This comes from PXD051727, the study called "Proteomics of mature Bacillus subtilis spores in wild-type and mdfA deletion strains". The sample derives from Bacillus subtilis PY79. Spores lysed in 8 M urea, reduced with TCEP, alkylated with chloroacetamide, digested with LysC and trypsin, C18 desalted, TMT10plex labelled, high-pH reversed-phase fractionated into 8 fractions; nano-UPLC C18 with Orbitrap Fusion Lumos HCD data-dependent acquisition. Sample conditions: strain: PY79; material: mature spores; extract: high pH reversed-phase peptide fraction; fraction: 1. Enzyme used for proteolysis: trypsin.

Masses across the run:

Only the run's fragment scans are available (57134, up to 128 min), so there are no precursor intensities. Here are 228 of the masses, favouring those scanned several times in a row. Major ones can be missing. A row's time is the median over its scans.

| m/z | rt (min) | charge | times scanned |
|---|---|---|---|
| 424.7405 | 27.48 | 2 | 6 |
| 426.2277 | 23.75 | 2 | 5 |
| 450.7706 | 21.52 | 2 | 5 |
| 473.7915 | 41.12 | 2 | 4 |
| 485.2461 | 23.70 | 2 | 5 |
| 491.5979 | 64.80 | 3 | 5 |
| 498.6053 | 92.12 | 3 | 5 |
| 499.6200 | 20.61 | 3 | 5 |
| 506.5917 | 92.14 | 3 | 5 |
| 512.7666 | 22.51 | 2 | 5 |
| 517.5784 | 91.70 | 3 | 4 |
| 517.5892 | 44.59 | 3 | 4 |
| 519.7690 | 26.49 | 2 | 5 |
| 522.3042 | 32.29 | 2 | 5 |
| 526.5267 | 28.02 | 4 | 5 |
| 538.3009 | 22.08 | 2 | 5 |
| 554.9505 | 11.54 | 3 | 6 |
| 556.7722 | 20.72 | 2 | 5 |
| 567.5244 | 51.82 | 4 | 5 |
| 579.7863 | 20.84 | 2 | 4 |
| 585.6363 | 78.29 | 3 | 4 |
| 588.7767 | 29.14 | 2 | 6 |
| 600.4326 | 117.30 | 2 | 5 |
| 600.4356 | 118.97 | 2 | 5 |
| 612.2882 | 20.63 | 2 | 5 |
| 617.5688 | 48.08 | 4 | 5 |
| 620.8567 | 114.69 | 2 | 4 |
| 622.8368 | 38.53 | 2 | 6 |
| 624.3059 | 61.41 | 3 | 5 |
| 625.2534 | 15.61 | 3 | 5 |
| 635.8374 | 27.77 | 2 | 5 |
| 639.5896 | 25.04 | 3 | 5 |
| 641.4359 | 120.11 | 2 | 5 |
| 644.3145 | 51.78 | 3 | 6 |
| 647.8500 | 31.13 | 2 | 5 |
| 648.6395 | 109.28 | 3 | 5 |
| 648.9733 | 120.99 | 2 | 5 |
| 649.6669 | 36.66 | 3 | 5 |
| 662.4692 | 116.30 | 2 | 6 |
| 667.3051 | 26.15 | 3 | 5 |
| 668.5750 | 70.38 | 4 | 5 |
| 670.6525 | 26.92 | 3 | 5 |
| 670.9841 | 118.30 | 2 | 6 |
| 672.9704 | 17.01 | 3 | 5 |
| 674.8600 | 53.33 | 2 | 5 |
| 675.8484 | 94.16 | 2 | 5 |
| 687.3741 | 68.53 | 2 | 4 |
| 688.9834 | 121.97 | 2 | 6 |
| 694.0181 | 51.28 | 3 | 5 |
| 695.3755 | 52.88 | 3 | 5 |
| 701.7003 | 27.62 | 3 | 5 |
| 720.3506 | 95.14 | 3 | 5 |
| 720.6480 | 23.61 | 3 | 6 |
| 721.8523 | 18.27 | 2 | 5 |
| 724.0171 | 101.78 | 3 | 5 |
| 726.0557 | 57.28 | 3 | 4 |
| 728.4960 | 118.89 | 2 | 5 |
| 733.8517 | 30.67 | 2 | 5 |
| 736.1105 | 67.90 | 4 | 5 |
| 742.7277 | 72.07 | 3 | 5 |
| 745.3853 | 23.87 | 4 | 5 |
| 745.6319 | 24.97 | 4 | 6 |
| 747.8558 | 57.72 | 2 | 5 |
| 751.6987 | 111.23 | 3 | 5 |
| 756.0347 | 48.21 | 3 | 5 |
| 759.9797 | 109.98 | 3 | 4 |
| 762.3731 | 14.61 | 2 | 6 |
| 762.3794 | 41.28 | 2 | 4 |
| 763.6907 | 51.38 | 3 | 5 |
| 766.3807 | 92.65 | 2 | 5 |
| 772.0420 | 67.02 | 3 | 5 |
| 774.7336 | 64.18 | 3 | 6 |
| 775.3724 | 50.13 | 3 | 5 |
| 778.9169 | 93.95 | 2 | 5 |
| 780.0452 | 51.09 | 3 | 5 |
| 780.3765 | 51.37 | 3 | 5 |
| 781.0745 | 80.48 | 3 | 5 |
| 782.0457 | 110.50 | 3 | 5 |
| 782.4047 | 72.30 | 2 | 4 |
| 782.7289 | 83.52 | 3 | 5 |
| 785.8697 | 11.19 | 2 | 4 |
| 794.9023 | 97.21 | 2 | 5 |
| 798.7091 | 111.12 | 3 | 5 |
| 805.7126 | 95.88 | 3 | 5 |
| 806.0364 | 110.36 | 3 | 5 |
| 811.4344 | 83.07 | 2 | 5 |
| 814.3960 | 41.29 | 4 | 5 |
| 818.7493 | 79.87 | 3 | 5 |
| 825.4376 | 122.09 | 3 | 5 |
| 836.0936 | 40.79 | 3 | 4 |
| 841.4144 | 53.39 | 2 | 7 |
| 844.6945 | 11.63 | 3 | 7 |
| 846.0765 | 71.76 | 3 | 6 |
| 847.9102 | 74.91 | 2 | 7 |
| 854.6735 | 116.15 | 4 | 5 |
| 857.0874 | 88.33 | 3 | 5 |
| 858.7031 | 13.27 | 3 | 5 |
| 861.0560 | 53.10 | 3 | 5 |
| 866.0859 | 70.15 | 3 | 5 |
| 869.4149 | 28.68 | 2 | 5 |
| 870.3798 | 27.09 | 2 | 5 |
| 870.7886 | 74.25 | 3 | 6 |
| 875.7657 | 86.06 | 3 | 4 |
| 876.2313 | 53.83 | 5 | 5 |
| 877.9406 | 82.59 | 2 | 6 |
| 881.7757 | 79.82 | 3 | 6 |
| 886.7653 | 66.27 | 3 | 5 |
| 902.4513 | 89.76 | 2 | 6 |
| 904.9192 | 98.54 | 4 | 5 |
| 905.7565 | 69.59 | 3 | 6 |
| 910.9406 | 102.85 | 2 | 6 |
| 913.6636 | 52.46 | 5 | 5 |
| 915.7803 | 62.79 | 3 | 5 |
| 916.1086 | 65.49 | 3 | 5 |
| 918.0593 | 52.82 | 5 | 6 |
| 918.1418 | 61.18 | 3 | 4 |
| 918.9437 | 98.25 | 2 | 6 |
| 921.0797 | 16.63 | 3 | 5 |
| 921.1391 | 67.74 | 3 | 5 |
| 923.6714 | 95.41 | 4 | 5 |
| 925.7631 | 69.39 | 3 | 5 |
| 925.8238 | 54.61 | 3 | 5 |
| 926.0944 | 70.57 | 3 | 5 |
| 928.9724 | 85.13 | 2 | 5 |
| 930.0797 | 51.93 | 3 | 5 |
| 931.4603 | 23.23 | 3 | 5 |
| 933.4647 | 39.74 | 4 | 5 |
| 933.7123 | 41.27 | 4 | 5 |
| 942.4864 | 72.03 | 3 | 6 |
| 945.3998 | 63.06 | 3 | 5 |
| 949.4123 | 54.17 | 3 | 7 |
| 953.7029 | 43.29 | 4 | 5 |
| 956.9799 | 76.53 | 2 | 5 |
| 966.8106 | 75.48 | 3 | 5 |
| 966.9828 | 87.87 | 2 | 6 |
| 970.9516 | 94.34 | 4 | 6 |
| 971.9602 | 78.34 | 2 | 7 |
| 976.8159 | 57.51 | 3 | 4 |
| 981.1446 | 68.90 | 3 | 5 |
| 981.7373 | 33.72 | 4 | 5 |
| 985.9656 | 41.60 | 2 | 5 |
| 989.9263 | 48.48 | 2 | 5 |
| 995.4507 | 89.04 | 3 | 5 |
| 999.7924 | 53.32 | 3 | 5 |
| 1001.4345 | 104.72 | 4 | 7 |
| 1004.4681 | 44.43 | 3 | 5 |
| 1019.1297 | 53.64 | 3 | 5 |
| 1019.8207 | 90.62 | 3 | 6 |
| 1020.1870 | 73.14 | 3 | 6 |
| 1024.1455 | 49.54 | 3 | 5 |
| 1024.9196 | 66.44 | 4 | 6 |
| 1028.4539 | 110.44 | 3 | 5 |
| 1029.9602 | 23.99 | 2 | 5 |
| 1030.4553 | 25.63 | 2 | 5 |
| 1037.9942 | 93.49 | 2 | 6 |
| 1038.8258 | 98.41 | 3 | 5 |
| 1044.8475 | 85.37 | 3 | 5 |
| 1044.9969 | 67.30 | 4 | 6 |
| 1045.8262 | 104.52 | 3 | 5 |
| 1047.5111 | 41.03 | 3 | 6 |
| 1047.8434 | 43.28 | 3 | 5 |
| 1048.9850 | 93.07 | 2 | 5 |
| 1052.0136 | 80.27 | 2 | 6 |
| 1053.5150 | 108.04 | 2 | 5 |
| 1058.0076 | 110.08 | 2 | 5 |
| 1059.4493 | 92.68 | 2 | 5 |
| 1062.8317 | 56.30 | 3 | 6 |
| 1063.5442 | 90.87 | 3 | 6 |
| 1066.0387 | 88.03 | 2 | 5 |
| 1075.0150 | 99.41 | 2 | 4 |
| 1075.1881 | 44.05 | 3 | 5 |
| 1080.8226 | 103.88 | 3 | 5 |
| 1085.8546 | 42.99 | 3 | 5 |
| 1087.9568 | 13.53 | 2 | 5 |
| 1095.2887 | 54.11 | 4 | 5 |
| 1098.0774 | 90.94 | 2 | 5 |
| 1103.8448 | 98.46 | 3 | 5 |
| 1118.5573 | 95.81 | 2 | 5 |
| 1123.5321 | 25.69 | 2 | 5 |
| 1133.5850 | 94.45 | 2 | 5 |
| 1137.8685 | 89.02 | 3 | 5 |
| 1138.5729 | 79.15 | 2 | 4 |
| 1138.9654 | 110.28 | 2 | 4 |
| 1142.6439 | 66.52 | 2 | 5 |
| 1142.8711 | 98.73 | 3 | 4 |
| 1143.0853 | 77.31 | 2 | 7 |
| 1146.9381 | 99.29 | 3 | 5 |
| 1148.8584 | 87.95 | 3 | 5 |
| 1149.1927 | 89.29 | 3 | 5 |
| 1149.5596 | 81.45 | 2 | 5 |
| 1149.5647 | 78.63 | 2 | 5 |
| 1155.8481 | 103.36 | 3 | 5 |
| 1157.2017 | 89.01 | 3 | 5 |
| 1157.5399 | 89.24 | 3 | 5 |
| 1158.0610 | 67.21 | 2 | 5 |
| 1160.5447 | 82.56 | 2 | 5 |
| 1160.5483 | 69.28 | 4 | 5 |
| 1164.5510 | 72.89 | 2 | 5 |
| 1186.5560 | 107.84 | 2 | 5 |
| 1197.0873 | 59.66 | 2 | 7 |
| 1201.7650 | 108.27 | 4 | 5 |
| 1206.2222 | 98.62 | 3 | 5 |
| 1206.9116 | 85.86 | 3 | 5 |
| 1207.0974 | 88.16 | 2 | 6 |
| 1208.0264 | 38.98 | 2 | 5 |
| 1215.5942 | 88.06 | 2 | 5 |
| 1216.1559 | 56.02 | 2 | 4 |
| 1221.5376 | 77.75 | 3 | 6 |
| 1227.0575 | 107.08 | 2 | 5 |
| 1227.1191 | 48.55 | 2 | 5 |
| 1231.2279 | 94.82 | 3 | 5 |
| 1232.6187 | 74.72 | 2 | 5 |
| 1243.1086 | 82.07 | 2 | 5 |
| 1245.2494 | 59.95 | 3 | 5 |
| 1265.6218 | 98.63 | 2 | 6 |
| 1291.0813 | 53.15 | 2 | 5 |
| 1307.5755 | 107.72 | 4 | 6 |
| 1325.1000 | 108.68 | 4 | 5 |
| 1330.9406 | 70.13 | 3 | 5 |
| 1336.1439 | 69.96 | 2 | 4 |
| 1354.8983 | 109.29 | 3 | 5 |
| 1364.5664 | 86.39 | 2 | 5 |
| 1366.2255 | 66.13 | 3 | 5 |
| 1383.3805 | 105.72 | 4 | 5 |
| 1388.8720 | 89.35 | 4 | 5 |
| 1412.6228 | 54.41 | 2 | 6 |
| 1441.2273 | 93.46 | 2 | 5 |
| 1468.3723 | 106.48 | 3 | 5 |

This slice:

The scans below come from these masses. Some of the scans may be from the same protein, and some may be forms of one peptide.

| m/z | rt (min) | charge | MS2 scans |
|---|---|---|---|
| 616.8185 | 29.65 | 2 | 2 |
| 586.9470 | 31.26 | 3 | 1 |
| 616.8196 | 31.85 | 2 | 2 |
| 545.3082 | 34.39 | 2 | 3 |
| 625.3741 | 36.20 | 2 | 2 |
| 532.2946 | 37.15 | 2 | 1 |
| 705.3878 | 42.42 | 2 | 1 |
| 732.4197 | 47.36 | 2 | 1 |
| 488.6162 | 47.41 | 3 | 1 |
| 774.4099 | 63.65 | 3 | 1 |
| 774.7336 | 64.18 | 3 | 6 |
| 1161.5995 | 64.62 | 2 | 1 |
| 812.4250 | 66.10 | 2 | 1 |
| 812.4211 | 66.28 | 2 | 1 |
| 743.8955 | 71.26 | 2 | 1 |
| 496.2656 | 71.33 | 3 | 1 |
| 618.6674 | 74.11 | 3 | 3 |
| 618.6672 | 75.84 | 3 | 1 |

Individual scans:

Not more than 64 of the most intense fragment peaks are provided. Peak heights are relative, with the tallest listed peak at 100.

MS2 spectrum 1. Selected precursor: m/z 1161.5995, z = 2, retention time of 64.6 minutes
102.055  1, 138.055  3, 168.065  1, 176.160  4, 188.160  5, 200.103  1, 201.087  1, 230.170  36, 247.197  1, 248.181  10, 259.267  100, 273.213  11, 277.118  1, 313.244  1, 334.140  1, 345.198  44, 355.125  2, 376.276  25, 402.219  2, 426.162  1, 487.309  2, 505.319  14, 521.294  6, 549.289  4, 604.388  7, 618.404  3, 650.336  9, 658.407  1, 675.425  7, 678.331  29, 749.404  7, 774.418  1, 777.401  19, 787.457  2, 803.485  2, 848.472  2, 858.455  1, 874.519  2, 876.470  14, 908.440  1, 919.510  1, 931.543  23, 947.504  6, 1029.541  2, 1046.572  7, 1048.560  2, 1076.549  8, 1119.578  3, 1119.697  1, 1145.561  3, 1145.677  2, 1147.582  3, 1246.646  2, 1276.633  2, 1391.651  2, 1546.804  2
Peptide candidates: {"[TMT6plex]-N[Deamidated]GFEVVAEAEN[Deamidated]GAQAVEK[TMT6plex]": "firm"}
Protein: Chemotaxis protein CheY (cheY, P24072)
Matched peaks:
ion	m/z
b1	345.20
intact tag	230.17
b4	678.33
y1	376.28
y7	931.54
b5	777.40
b6	876.47
y2	505.32
a4	650.34
b8	1076.55
y4	675.43
a5	749.40
y3	604.39
y8	1046.57
b7	947.50
a3	521.29
b3	549.29
b9	1147.58
a6	848.47
b10	1276.63
b11	1391.65
y2-H2O	487.31
y6	874.52
y10	1246.65
b2	402.22
a8	1048.56
y8-NH3	1029.54
y5	803.49
a7	919.51
int(AE)	201.09
int(FE)	277.12
b6-H2O	858.46
int(GFE)	334.14
int(AQ)	200.10
E immonium	102.06

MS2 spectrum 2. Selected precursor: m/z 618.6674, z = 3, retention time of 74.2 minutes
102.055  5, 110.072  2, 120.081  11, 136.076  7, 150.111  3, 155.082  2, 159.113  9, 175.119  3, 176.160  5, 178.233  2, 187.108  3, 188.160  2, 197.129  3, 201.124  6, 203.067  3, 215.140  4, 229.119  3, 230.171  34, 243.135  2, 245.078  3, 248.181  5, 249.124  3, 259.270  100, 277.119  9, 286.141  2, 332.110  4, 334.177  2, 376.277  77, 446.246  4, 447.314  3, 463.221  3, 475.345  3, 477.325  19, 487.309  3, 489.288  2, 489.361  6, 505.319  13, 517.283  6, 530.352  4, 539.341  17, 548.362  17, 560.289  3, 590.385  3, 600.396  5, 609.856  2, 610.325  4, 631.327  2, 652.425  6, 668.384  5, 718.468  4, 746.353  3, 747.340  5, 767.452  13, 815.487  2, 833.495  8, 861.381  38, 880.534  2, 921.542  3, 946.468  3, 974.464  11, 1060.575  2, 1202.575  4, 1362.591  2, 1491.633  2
Peptide candidates: {"[TMT6plex]-TDNADN[Deamidated]LIDLYK[TMT6plex]": "firm"}
Protein: Glutamyl-tRNA(Gln) amidotransferase subunit A (gatA, O06491)
Matched peaks:
ion	m/z
y1	376.28
b6	861.38
intact tag	230.17
y2	539.34
y4	767.45
b7	974.46
Y immonium	136.08
y3	652.43
b9	1202.58
b2	446.25
b5	746.35
b3	560.29
a7	946.47
y5	880.53
b4	631.33

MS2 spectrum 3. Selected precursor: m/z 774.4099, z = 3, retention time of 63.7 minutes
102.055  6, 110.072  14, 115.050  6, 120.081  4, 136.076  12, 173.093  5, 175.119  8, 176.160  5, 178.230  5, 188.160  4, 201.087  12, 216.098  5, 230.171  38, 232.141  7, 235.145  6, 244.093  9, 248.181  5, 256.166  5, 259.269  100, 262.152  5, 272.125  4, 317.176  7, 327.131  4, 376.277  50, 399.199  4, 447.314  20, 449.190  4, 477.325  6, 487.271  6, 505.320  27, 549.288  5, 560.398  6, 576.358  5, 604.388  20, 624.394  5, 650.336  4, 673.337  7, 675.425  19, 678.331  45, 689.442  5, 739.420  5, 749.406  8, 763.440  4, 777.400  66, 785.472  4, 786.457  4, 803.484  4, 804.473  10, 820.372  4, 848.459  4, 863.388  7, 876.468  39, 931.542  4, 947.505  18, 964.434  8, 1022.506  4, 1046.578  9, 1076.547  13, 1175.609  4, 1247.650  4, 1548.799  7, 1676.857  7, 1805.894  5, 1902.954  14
Against scan 1, the neutral mass is about 0.98 Da lighter. Shared peaks include scan 1's b7, b8, y1, y2, y3, y4, y5 and y7.
Peptide candidates: {"[TMT6plex]-N[Deamidated]GFEVVAEAENGAQAVEK[TMT6plex]": "good"}
Protein: Chemotaxis protein CheY (cheY, P24072)
Matched peaks:
ion	m/z
b5	777.40
y1	376.28
b4	678.33
b6	876.47
intact tag	230.17
y2	505.32
y3	604.39
y4	675.43
b7	947.51
y16-NH3	1902.95
b8	1076.55
int(AE)	201.09
int(EN)	244.09
a5	749.41
E immonium	102.06
b3	549.29
int(EN-CO)	216.10
int(AE-CO)	173.09
int(AEA)	272.13
y5	803.48
F immonium	120.08
y5-NH3	786.46
y7	931.54
a4	650.34
y5-H2O	785.47

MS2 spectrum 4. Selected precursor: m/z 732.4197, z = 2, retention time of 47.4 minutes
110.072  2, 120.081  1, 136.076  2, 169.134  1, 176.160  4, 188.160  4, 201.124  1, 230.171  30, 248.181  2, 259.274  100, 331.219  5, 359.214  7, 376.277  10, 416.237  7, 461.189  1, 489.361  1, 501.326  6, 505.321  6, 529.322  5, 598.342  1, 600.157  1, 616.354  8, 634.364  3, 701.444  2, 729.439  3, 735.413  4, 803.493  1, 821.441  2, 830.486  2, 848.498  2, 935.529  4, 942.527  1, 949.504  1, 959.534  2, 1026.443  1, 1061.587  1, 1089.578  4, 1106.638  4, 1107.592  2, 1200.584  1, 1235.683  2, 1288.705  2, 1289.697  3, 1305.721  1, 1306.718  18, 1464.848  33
Peptide candidates: {"[TMT6plex]-EGLSLTEEK[TMT6plex]": "firm"}
Protein: Acetoin:2,6-dichlorophenolindophenol oxidoreductase subunit alpha (acoA, O31404)
Matched peaks:
ion	m/z
intact tag	230.17
y1	376.28
b4	616.35
b1	359.21
b2	416.24
y2	505.32
a3	501.33
a1	331.22
b3	529.32
y4	735.41
y6	935.53
b5	729.44
y3	634.36
b7	959.53
a5	701.44
b6	830.49
y5	848.50
b4-H2O	598.34

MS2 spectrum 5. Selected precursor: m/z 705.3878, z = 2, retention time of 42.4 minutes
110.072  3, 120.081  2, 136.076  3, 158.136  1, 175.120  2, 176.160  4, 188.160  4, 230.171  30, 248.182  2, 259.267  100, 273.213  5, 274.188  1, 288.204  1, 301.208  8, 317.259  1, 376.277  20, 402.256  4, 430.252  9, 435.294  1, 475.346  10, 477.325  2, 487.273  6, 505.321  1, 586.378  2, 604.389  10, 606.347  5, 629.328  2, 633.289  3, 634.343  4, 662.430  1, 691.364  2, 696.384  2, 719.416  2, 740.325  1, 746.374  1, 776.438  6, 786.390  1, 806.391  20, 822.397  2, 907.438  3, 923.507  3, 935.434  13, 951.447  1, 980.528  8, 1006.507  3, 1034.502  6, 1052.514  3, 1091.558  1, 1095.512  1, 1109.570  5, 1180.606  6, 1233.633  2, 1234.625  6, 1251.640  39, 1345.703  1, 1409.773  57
Peptide candidates: {"[TMT6plex]-AEGFGN[Deamidated]EVK[TMT6plex]": "firm"}
Protein: Glutamyl-tRNA(Gln) amidotransferase subunit A (gatA, O06491)
Matched peaks:
ion	m/z
precursor	1409.77
intact tag	230.17
y1	376.28
b6	806.39
b7	935.43
y3	604.39
y2	475.35
b2	430.25
y7	980.53
b1	301.21
y5	776.44
b3	487.27
b8	1034.50
a1	273.21
y8	1109.57
a4	606.35
a2	402.26
b4	634.34
a7	907.44
a8	1006.51
y6	923.51
b5	691.36
y3-H2O	586.38
F immonium	120.08
y4	719.42
precursor-H2O++	696.38
y8-H2O	1091.56

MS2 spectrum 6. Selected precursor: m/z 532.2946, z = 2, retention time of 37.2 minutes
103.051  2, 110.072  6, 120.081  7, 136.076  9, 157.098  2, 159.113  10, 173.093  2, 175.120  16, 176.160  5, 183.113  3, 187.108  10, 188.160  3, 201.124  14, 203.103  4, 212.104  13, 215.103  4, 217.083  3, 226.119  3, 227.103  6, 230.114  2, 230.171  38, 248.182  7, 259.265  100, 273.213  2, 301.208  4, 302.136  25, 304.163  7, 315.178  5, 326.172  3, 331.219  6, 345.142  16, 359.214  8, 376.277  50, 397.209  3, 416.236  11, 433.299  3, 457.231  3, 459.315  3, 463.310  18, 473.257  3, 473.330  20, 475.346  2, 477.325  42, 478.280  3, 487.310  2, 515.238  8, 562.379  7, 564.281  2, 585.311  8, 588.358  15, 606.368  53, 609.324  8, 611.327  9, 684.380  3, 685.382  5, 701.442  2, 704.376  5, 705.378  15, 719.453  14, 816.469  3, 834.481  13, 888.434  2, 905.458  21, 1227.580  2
Peptide candidates: {"[TMT6plex]-EPEVFGR picked at isotope +1": "fair"}
Protein: 3-dehydroquinate dehydratase (yqhS, P54517), if the peptide is right
Matched peaks:
ion	m/z
intact tag	230.17
y1	175.12
y6 M+1	705.38
b3	585.31
b1	359.21
F immonium	120.08
y5++	304.16
a1	331.22
y6	704.38
b4 M+1	685.38
y4	478.28
b4	684.38

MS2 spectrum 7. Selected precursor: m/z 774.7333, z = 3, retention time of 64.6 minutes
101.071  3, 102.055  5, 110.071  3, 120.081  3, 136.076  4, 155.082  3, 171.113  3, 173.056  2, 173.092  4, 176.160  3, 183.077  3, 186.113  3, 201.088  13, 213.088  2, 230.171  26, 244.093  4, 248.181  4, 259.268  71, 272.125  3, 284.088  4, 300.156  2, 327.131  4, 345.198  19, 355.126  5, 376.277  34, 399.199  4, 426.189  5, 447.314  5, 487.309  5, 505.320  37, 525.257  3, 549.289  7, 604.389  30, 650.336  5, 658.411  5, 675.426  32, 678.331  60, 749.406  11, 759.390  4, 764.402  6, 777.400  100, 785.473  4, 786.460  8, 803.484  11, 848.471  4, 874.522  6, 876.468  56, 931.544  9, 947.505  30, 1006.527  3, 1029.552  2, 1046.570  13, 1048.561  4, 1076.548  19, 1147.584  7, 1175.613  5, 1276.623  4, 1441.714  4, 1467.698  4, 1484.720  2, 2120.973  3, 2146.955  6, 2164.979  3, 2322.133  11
Same neutral mass as scan 1, in a different charge state and at about the same time. Shared peaks include that scan's y1, y2, y3, y4, y5, y6, y7 and y8.
Peptide candidates: {"[TMT6plex]-N[Deamidated]GFEVVAEAEN[Deamidated]GAQAVEK[TMT6plex]": "firm"}
Protein: Chemotaxis protein CheY (cheY, P24072)
Matched peaks:
ion	m/z
b5	777.40
b4	678.33
b6	876.47
y2	505.32
y1	376.28
y4	675.43
b7	947.51
y3	604.39
intact tag	230.17
b1	345.20
b8	1076.55
int(AE)	201.09
y8	1046.57
a5	749.41
y5	803.48
y7	931.54
y5-NH3	786.46
b3	549.29
b9	1147.58
y13-H2O++	764.40
y6	874.52
a4	650.34
y2-H2O	487.31
y9	1175.61
E immonium	102.06
a6	848.47
y5-H2O	785.47
int(AE-CO)	173.09
b5-H2O	759.39
b10	1276.62
a8	1048.56
int(N[Deamidated]GA)	244.09
F immonium	120.08
Q immonium	101.07
int(AE-H2O)	183.08
int(AEA)	272.13
int(VA)	171.11
int(N[Deamidated]G)	173.06
int(VAE)	300.16
y8-NH3	1029.55

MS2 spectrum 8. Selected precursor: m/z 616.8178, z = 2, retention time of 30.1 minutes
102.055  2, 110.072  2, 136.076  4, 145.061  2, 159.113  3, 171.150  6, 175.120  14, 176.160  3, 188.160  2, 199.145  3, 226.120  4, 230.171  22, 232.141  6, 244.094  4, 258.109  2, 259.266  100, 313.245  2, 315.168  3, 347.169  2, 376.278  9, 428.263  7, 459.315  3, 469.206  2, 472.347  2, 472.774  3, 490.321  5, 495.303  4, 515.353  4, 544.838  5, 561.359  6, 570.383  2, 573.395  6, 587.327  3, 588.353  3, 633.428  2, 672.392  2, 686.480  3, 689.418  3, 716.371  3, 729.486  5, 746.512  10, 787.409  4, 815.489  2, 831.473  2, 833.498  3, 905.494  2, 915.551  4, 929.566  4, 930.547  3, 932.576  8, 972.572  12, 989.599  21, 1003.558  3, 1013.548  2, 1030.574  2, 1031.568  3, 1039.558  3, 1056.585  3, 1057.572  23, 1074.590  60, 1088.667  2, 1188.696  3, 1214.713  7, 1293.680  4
Peptide candidates: {"[TMT6plex]-ELDEAVDGR": "good"}
Protein: Glutamyl-tRNA(Gln) amidotransferase subunit A (gatA, O06491)
Matched peaks:
ion	m/z
intact tag	230.17
y1	175.12
y2	232.14
b5	787.41
b4	716.37
b3	587.33
y3	347.17
E immonium	102.06

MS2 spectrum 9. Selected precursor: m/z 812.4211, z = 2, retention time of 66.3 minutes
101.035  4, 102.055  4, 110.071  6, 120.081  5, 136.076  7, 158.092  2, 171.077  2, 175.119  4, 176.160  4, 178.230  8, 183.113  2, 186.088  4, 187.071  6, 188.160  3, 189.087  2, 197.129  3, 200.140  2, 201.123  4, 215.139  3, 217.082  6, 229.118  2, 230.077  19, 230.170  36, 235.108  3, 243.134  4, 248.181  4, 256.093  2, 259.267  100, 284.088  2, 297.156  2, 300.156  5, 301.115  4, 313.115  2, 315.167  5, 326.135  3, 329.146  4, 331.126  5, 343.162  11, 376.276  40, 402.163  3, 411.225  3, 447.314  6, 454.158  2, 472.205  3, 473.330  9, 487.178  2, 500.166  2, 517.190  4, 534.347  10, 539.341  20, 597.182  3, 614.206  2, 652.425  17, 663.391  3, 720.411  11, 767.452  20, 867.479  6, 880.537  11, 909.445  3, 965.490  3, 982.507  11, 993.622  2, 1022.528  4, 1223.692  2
Compared with scan 2, this peptide measures about 230.15 Da lighter. Recurring here: scan 2's y1, y2, y3, y4 and y5.
Peptide candidates: {"TDNADNLIDLYK[TMT6plex]": "firm"}
Protein: Glutamyl-tRNA(Gln) amidotransferase subunit A (gatA, O06491)
Matched peaks:
ion	m/z
y1	376.28
intact tag	230.17
y2	539.34
y4	767.45
y3	652.43
int(DNL)	343.16
y5	880.54
Y immonium	136.08
b2	217.08
b3	331.13
int(DNA)	301.12
b5	517.19
b4	402.16
b6-NH3	614.21
b3-H2O	313.12
y6	993.62
b5-NH3	500.17
a2	189.09

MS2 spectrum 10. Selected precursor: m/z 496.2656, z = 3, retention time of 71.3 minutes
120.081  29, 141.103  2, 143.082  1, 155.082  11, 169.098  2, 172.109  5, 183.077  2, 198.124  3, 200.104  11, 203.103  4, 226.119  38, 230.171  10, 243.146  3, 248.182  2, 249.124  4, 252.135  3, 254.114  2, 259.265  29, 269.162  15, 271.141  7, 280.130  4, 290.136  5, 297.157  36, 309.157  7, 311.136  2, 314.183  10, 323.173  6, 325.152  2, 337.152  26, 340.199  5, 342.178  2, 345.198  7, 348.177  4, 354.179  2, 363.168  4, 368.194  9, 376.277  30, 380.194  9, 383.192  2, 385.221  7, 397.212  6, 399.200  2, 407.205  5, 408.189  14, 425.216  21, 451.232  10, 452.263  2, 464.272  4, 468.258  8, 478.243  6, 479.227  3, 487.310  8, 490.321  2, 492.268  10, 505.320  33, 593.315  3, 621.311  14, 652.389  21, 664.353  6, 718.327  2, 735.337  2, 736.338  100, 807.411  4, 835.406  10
Peptide candidates: {"[TMT6plex]-DFEDVFEK[TMT6plex]": "firm"}
Protein: Glutamyl-tRNA(Gln) amidotransferase subunit A (gatA, O06491)
Matched peaks:
ion	m/z
b4	736.34
y2	505.32
y1	376.28
F immonium	120.08
y3	652.39
b3	621.31
b5	835.41
intact tag	230.17
b2	492.27
y2-H2O	487.31
b1	345.20
a5	807.41
a2	464.27
a3	593.32
b4-H2O	718.33

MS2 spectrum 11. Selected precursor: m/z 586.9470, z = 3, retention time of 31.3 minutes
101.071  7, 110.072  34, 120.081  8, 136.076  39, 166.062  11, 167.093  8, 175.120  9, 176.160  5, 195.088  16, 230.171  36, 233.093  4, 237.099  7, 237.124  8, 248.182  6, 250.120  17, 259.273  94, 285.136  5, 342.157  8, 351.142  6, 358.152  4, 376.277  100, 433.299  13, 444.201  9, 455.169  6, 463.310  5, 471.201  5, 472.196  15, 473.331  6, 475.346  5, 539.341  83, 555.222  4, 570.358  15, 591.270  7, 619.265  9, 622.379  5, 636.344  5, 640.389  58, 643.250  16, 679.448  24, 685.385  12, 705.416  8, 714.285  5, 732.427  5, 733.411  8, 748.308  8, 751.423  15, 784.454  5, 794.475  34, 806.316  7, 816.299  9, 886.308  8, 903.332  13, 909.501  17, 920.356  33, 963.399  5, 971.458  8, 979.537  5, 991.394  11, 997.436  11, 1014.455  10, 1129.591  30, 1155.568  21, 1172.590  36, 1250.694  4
Peptide candidates: {"NYGHFEGDAQTYK[TMT6plex]": "firm"}
Protein: Acetoin:2,6-dichlorophenolindophenol oxidoreductase subunit alpha (acoA, O31404)
Matched peaks:
ion	m/z
y1	376.28
y2	539.34
y3	640.39
Y immonium	136.08
intact tag	230.17
H immonium	110.07
b8	920.36
a2	250.12
int(GH)	195.09
b4	472.20
y4-NH3	751.42
b8-NH3	903.33
b9	991.39
b5	619.27
a4	444.20
int(GHF)	342.16
int(GH-CO)	167.09
b6	748.31
F immonium	120.08
a5	591.27
Q immonium	101.07
b4-NH3	455.17
int(HF)	285.14
int(GHFE)	471.20
a9	963.40
y3-H2O	622.38
int(YGH)	358.15

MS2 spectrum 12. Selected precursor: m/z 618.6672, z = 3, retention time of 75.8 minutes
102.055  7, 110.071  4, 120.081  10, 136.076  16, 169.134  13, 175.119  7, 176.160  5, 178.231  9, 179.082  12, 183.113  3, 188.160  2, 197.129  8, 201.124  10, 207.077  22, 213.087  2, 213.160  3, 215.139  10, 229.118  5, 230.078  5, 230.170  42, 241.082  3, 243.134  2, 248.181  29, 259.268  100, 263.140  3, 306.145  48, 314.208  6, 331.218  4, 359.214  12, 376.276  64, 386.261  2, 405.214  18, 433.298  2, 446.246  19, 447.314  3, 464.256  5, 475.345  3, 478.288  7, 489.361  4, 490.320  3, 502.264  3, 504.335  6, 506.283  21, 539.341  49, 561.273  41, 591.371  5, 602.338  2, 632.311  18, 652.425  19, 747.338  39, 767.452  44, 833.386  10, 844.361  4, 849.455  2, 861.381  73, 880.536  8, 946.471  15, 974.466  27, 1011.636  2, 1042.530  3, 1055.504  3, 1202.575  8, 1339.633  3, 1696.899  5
The same precursor as scan 2, but 2 min later. A modification may sit on another residue here, which would move the fragments between the two sites. Recurring here: that scan's b6, b7, b9, y1, y2, y3, y4 and y5.
Peptide candidates: {"[TMT6plex]-TDN[Deamidated]ADNLIDLYK[TMT6plex]": "firm"}
Protein: Glutamyl-tRNA(Gln) amidotransferase subunit A (gatA, O06491)
Matched peaks:
ion	m/z
b6	861.38
y1	376.28
y2	539.34
y4	767.45
intact tag	230.17
b3	561.27
b5	747.34
b7	974.47
b2	446.25
y3	652.43
b4	632.31
Y immonium	136.08
a7	946.47
int(ID-CO)	201.12
a6	833.39
y5	880.54
b9	1202.58
int(ID)	229.12
int(DN)	230.08
b1	331.22
b6-NH3	844.36

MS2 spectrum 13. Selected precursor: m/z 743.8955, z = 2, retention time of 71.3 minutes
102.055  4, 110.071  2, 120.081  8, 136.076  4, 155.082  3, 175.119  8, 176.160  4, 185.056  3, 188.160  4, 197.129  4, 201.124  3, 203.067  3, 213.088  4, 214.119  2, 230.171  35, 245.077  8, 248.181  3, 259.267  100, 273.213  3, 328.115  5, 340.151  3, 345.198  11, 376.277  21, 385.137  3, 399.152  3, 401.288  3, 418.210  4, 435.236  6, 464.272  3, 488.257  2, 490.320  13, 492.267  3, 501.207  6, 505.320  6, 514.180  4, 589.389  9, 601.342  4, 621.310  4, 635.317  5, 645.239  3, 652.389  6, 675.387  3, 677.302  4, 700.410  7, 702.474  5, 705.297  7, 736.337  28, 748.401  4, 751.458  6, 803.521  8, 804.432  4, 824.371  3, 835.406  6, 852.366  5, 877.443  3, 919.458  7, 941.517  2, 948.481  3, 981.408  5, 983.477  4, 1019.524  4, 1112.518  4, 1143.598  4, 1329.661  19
The same neutral mass as scan 10, at another charge and at about the same time. Recurring here: that scan's b1, b2, b3, b4, b5, y1, y2 and y3.
Peptide candidates: {"[TMT6plex]-DFEDVFEK[TMT6plex]": "firm"}
Protein: Glutamyl-tRNA(Gln) amidotransferase subunit A (gatA, O06491)
Matched peaks:
ion	m/z
intact tag	230.17
b4	736.34
y1	376.28
b1	345.20
F immonium	120.08
y2	505.32
b5	835.41
y3	652.39
y4	751.46
E immonium	102.06
b3	621.31
b2	492.27
a2	464.27

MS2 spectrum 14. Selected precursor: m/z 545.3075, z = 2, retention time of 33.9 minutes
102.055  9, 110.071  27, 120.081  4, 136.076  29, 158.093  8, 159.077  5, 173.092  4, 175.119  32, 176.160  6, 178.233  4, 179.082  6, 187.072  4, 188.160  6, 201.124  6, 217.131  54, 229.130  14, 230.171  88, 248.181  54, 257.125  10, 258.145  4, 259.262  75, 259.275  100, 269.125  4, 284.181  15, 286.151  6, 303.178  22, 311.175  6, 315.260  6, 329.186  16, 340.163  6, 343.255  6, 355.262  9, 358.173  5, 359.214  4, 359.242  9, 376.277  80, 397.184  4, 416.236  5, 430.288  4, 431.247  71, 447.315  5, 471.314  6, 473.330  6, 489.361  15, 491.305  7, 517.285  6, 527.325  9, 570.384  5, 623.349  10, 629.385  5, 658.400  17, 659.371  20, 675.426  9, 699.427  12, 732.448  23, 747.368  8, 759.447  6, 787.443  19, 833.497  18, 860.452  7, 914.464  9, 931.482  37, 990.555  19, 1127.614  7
Peptide candidates: {"[TMT6plex]-LSDIEQR": "good"}
Protein: Acetoin:2,6-dichlorophenolindophenol oxidoreductase subunit alpha (acoA, O31404)
Matched peaks:
ion	m/z
intact tag	230.17
y1	175.12
y2	303.18
b5	787.44
b4	658.40
E immonium	102.06
y1-NH3	158.09
y6	747.37
a1	315.26
b1	343.26
a5	759.45
y2-NH3	286.15
b2	430.29

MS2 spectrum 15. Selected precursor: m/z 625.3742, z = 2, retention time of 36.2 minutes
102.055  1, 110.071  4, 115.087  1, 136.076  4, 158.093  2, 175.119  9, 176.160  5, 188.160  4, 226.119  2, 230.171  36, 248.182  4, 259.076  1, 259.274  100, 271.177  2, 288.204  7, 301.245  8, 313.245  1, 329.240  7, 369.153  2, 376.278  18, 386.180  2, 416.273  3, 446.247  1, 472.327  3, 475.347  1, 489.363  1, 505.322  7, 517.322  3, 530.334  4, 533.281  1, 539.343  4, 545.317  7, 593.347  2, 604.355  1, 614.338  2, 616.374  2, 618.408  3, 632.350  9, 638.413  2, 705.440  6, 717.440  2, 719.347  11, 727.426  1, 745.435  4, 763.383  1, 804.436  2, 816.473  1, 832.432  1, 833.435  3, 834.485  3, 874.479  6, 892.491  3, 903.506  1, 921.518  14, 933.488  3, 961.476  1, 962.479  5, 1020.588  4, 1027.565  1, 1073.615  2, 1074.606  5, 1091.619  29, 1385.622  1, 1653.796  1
Peptide candidates: {"[TMT6plex]-VSESIEK[TMT6plex]": "firm"}
Protein: Acetoin:2,6-dichlorophenolindophenol oxidoreductase subunit alpha (acoA, O31404)
Matched peaks:
ion	m/z
intact tag	230.17
y1	376.28
y6	921.52
b4	632.35
a1	301.25
b1	329.24
b3	545.32
y2	505.32
b6	874.48
y4	705.44
b5	745.44
b2	416.27
y3	618.41
a3	517.32
y5	834.49
a5	717.44
precursor-H2O++	616.37
b4-H2O	614.34
E immonium	102.06
y6-H2O	903.51
y5-H2O	816.47
a4	604.36
b5-H2O	727.43

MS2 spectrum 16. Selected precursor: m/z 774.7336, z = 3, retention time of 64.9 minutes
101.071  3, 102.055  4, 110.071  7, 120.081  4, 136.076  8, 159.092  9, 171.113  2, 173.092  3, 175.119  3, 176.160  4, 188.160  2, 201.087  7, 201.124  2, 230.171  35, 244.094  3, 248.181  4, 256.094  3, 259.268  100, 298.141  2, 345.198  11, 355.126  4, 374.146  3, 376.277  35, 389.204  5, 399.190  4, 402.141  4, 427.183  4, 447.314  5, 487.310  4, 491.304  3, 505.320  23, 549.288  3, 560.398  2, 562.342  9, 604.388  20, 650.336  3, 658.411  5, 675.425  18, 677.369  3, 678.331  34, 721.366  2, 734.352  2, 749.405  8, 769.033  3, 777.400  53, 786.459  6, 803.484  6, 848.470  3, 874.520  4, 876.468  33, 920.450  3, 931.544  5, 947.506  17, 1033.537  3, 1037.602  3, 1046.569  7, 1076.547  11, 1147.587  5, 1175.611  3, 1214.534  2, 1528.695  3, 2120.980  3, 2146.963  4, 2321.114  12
The same precursor as scan 7 and at about the same time. Shared peaks include that scan's y2, y3, y4, y5, y6, y7, y8 and y9.
Peptide candidates: {"[TMT6plex]-N[Deamidated]GFEVVAEAEN[Deamidated]GAQAVEK[TMT6plex]": "firm"}
Protein: Chemotaxis protein CheY (cheY, P24072)
Matched peaks:
ion	m/z
b5	777.40
intact tag	230.17
y1	376.28
b4	678.33
b6	876.47
y2	505.32
y3	604.39
y4	675.43
b7	947.51
b1	345.20
b8	1076.55
a5	749.41
y8	1046.57
int(AE)	201.09
y5-NH3	786.46
y5	803.48
b9	1147.59
y7	931.54
F immonium	120.08
E immonium	102.06
y2-H2O	487.31
y6	874.52
a4	650.34
y9	1175.61
int(N[Deamidated]GA)	244.09
b3	549.29
int(AE-CO)	173.09
a6	848.47
Q immonium	101.07
int(VA)	171.11

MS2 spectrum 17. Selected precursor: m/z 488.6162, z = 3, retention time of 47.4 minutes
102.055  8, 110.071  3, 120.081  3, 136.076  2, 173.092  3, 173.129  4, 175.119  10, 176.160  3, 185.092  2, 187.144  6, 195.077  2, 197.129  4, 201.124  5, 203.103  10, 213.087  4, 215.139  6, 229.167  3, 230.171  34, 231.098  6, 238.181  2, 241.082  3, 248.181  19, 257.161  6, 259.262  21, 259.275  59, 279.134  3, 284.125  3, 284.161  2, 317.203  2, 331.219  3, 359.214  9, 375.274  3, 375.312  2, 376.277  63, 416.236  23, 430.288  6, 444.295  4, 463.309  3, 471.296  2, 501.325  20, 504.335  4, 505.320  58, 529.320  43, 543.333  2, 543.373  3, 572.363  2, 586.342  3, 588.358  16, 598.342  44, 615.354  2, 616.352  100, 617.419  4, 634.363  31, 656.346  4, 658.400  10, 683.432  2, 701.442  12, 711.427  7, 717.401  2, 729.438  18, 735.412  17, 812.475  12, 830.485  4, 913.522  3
The same neutral mass as scan 4, at another charge and at about the same time. Shared peaks include that scan's b3, b4, b5, b6, y1, y2, y3 and y4.
Peptide candidates: {"[TMT6plex]-EGLSLTEEK[TMT6plex]": "firm"}
Protein: Acetoin:2,6-dichlorophenolindophenol oxidoreductase subunit alpha (acoA, O31404)
Matched peaks:
ion	m/z
b4	616.35
y1	376.28
y2	505.32
b4-H2O	598.34
b3	529.32
intact tag	230.17
y3	634.36
b2	416.24
a3	501.33
b5	729.44
y4	735.41
a4	588.36
a5	701.44
b6-H2O	812.48
int(TE-CO)	203.10
b1	359.21
E immonium	102.06
b5-H2O	711.43
int(TE)	231.10
int(LT)	215.14
int(LT-CO)	187.14
int(LS)	201.12
b6	830.49
int(LT-H2O)	197.13
int(TE-H2O)	213.09
int(LS-CO)	173.13
a1	331.22
y4-H2O	717.40

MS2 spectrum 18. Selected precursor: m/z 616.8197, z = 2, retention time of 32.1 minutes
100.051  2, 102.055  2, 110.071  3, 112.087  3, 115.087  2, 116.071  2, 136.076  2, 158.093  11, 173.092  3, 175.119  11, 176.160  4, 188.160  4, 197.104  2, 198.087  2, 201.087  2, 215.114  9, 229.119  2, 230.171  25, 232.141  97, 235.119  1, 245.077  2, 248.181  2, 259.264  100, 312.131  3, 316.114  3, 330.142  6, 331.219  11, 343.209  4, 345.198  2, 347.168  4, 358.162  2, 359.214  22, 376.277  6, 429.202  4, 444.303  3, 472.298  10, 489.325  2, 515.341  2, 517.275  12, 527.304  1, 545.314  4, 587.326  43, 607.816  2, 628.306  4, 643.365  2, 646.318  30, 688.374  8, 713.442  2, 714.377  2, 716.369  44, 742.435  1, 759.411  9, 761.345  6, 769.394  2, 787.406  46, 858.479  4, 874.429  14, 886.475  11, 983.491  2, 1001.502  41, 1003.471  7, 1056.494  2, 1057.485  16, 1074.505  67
Same precursor as scan 8, but 2 min later. The peaks in common include scan 8's b3, b4, b5, y1, y2 and y3.
Peptide candidates: {"[TMT6plex]-ELDEAVDGR": "firm"}
Protein: Glutamyl-tRNA(Gln) amidotransferase subunit A (gatA, O06491)
Matched peaks:
ion	m/z
y2	232.14
b5	787.41
b4	716.37
b3	587.33
b7	1001.50
y6	646.32
intact tag	230.17
b1	359.21
y8	874.43
y5	517.28
a1	331.22
b6	886.48
y1-NH3	158.09
y1	175.12
b2	472.30
y2-NH3	215.11
a5	759.41
a4	688.37
y7	761.35
y3-NH3	330.14
int(LDEA)	429.20
y3	347.17
y6-H2O	628.31
a6	858.48
a2	444.30
int(EA-CO)	173.09
int(DEA)	316.11
R-NH3 immonium	112.09
int(DE)	245.08
precursor-H2O++	607.82
int(EA)	201.09
b5-H2O	769.39
int(LDE)	358.16
b7-H2O	983.49
int(LD)	229.12
E immonium	102.06

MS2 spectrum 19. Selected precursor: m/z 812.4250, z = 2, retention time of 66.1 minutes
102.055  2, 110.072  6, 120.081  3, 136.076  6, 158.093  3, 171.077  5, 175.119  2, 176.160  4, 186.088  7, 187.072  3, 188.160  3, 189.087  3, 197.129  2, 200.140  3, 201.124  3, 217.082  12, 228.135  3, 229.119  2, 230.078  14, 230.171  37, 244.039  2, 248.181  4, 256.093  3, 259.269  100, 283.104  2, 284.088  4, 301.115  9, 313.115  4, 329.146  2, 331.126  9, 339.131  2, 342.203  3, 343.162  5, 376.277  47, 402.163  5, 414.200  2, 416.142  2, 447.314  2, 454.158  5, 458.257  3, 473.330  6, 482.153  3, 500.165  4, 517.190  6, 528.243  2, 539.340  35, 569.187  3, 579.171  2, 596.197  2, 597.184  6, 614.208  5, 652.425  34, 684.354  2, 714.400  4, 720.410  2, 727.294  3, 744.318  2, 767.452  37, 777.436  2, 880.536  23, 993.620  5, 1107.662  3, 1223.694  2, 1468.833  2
The same precursor as scan 9 and at about the same time. Recurring here: that scan's b4, b5, y1, y2, y3, y4, y5 and y6.
Peptide candidates: {"TDNADNLIDLYK[TMT6plex]": "firm"}
Protein: Glutamyl-tRNA(Gln) amidotransferase subunit A (gatA, O06491)
Matched peaks:
ion	m/z
y1	376.28
y4	767.45
intact tag	230.17
y2	539.34
y3	652.43
y5	880.54
int(DN)	230.08
b2	217.08
b3	331.13
int(DNA)	301.12
int(NA)	186.09
Y immonium	136.08
b5	517.19
int(DNL)	343.16
b6-NH3	614.21
y6	993.62
b4	402.16
b5-NH3	500.17
b3-H2O	313.12
a2	189.09
b7-NH3	727.29
int(NA-CO)	158.09
int(NL-CO)	200.14
int(LID)	342.20
int(ID-CO)	201.12
int(NL)	228.14
int(AD)	187.07
y7	1107.66
b7	744.32
int(ID)	229.12
int(DNAD)	416.14
int(ADNL)	414.20

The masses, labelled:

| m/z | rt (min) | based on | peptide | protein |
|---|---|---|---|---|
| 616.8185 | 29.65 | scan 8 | [TMT6plex]-ELDEAVDGR | gatA |
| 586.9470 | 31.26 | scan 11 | NYGHFEGDAQTYK[TMT6plex] | acoA |
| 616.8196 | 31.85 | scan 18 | [TMT6plex]-ELDEAVDGR | gatA |
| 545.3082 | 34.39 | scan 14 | [TMT6plex]-LSDIEQR | acoA |
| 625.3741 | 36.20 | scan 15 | [TMT6plex]-VSESIEK[TMT6plex] | acoA |
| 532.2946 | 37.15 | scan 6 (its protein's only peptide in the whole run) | [TMT6plex]-EPEVFGR picked at isotope +1 (uncertain) | yqhS, if the peptide is right (rests on one peptide) |
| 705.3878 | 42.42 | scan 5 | [TMT6plex]-AEGFGN[Deamidated]EVK[TMT6plex] | gatA |
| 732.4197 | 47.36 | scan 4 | [TMT6plex]-EGLSLTEEK[TMT6plex] | acoA |
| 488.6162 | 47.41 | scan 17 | [TMT6plex]-EGLSLTEEK[TMT6plex] | acoA |
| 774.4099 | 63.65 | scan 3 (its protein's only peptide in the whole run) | [TMT6plex]-N[Deamidated]GFEVVAEAENGAQAVEK[TMT6plex] | cheY (rests on one peptide) |
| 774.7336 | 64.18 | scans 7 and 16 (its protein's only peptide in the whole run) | [TMT6plex]-N[Deamidated]GFEVVAEAEN[Deamidated]GAQAVEK[TMT6plex] | cheY (rests on one peptide) |
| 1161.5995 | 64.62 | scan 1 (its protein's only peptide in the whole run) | [TMT6plex]-N[Deamidated]GFEVVAEAEN[Deamidated]GAQAVEK[TMT6plex] | cheY (rests on one peptide) |
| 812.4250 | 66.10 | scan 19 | TDNADNLIDLYK[TMT6plex] | gatA |
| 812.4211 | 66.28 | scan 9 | TDNADNLIDLYK[TMT6plex] | gatA |
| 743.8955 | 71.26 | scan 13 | [TMT6plex]-DFEDVFEK[TMT6plex] | gatA |
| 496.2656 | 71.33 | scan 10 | [TMT6plex]-DFEDVFEK[TMT6plex] | gatA |
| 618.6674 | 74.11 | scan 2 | [TMT6plex]-TDNADN[Deamidated]LIDLYK[TMT6plex] | gatA |
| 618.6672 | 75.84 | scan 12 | [TMT6plex]-TDN[Deamidated]ADNLIDLYK[TMT6plex] | gatA |

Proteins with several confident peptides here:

- Scans 2, 5, 8, 9, 10, 12, 13, 18 and 19: 4 peptides of Glutamyl-tRNA(Gln) amidotransferase subunit A (gatA, O06491). These scans cover residues 57-65, 333-344, 348-356 and 388-395 of its 485 residues.
- Scans 4, 11, 14, 15 and 17: 4 peptides of Acetoin:2,6-dichlorophenolindophenol oxidoreductase subunit alpha (acoA, O31404). These scans cover residues 7-15, 248-260 and 291-304 of its 333 residues.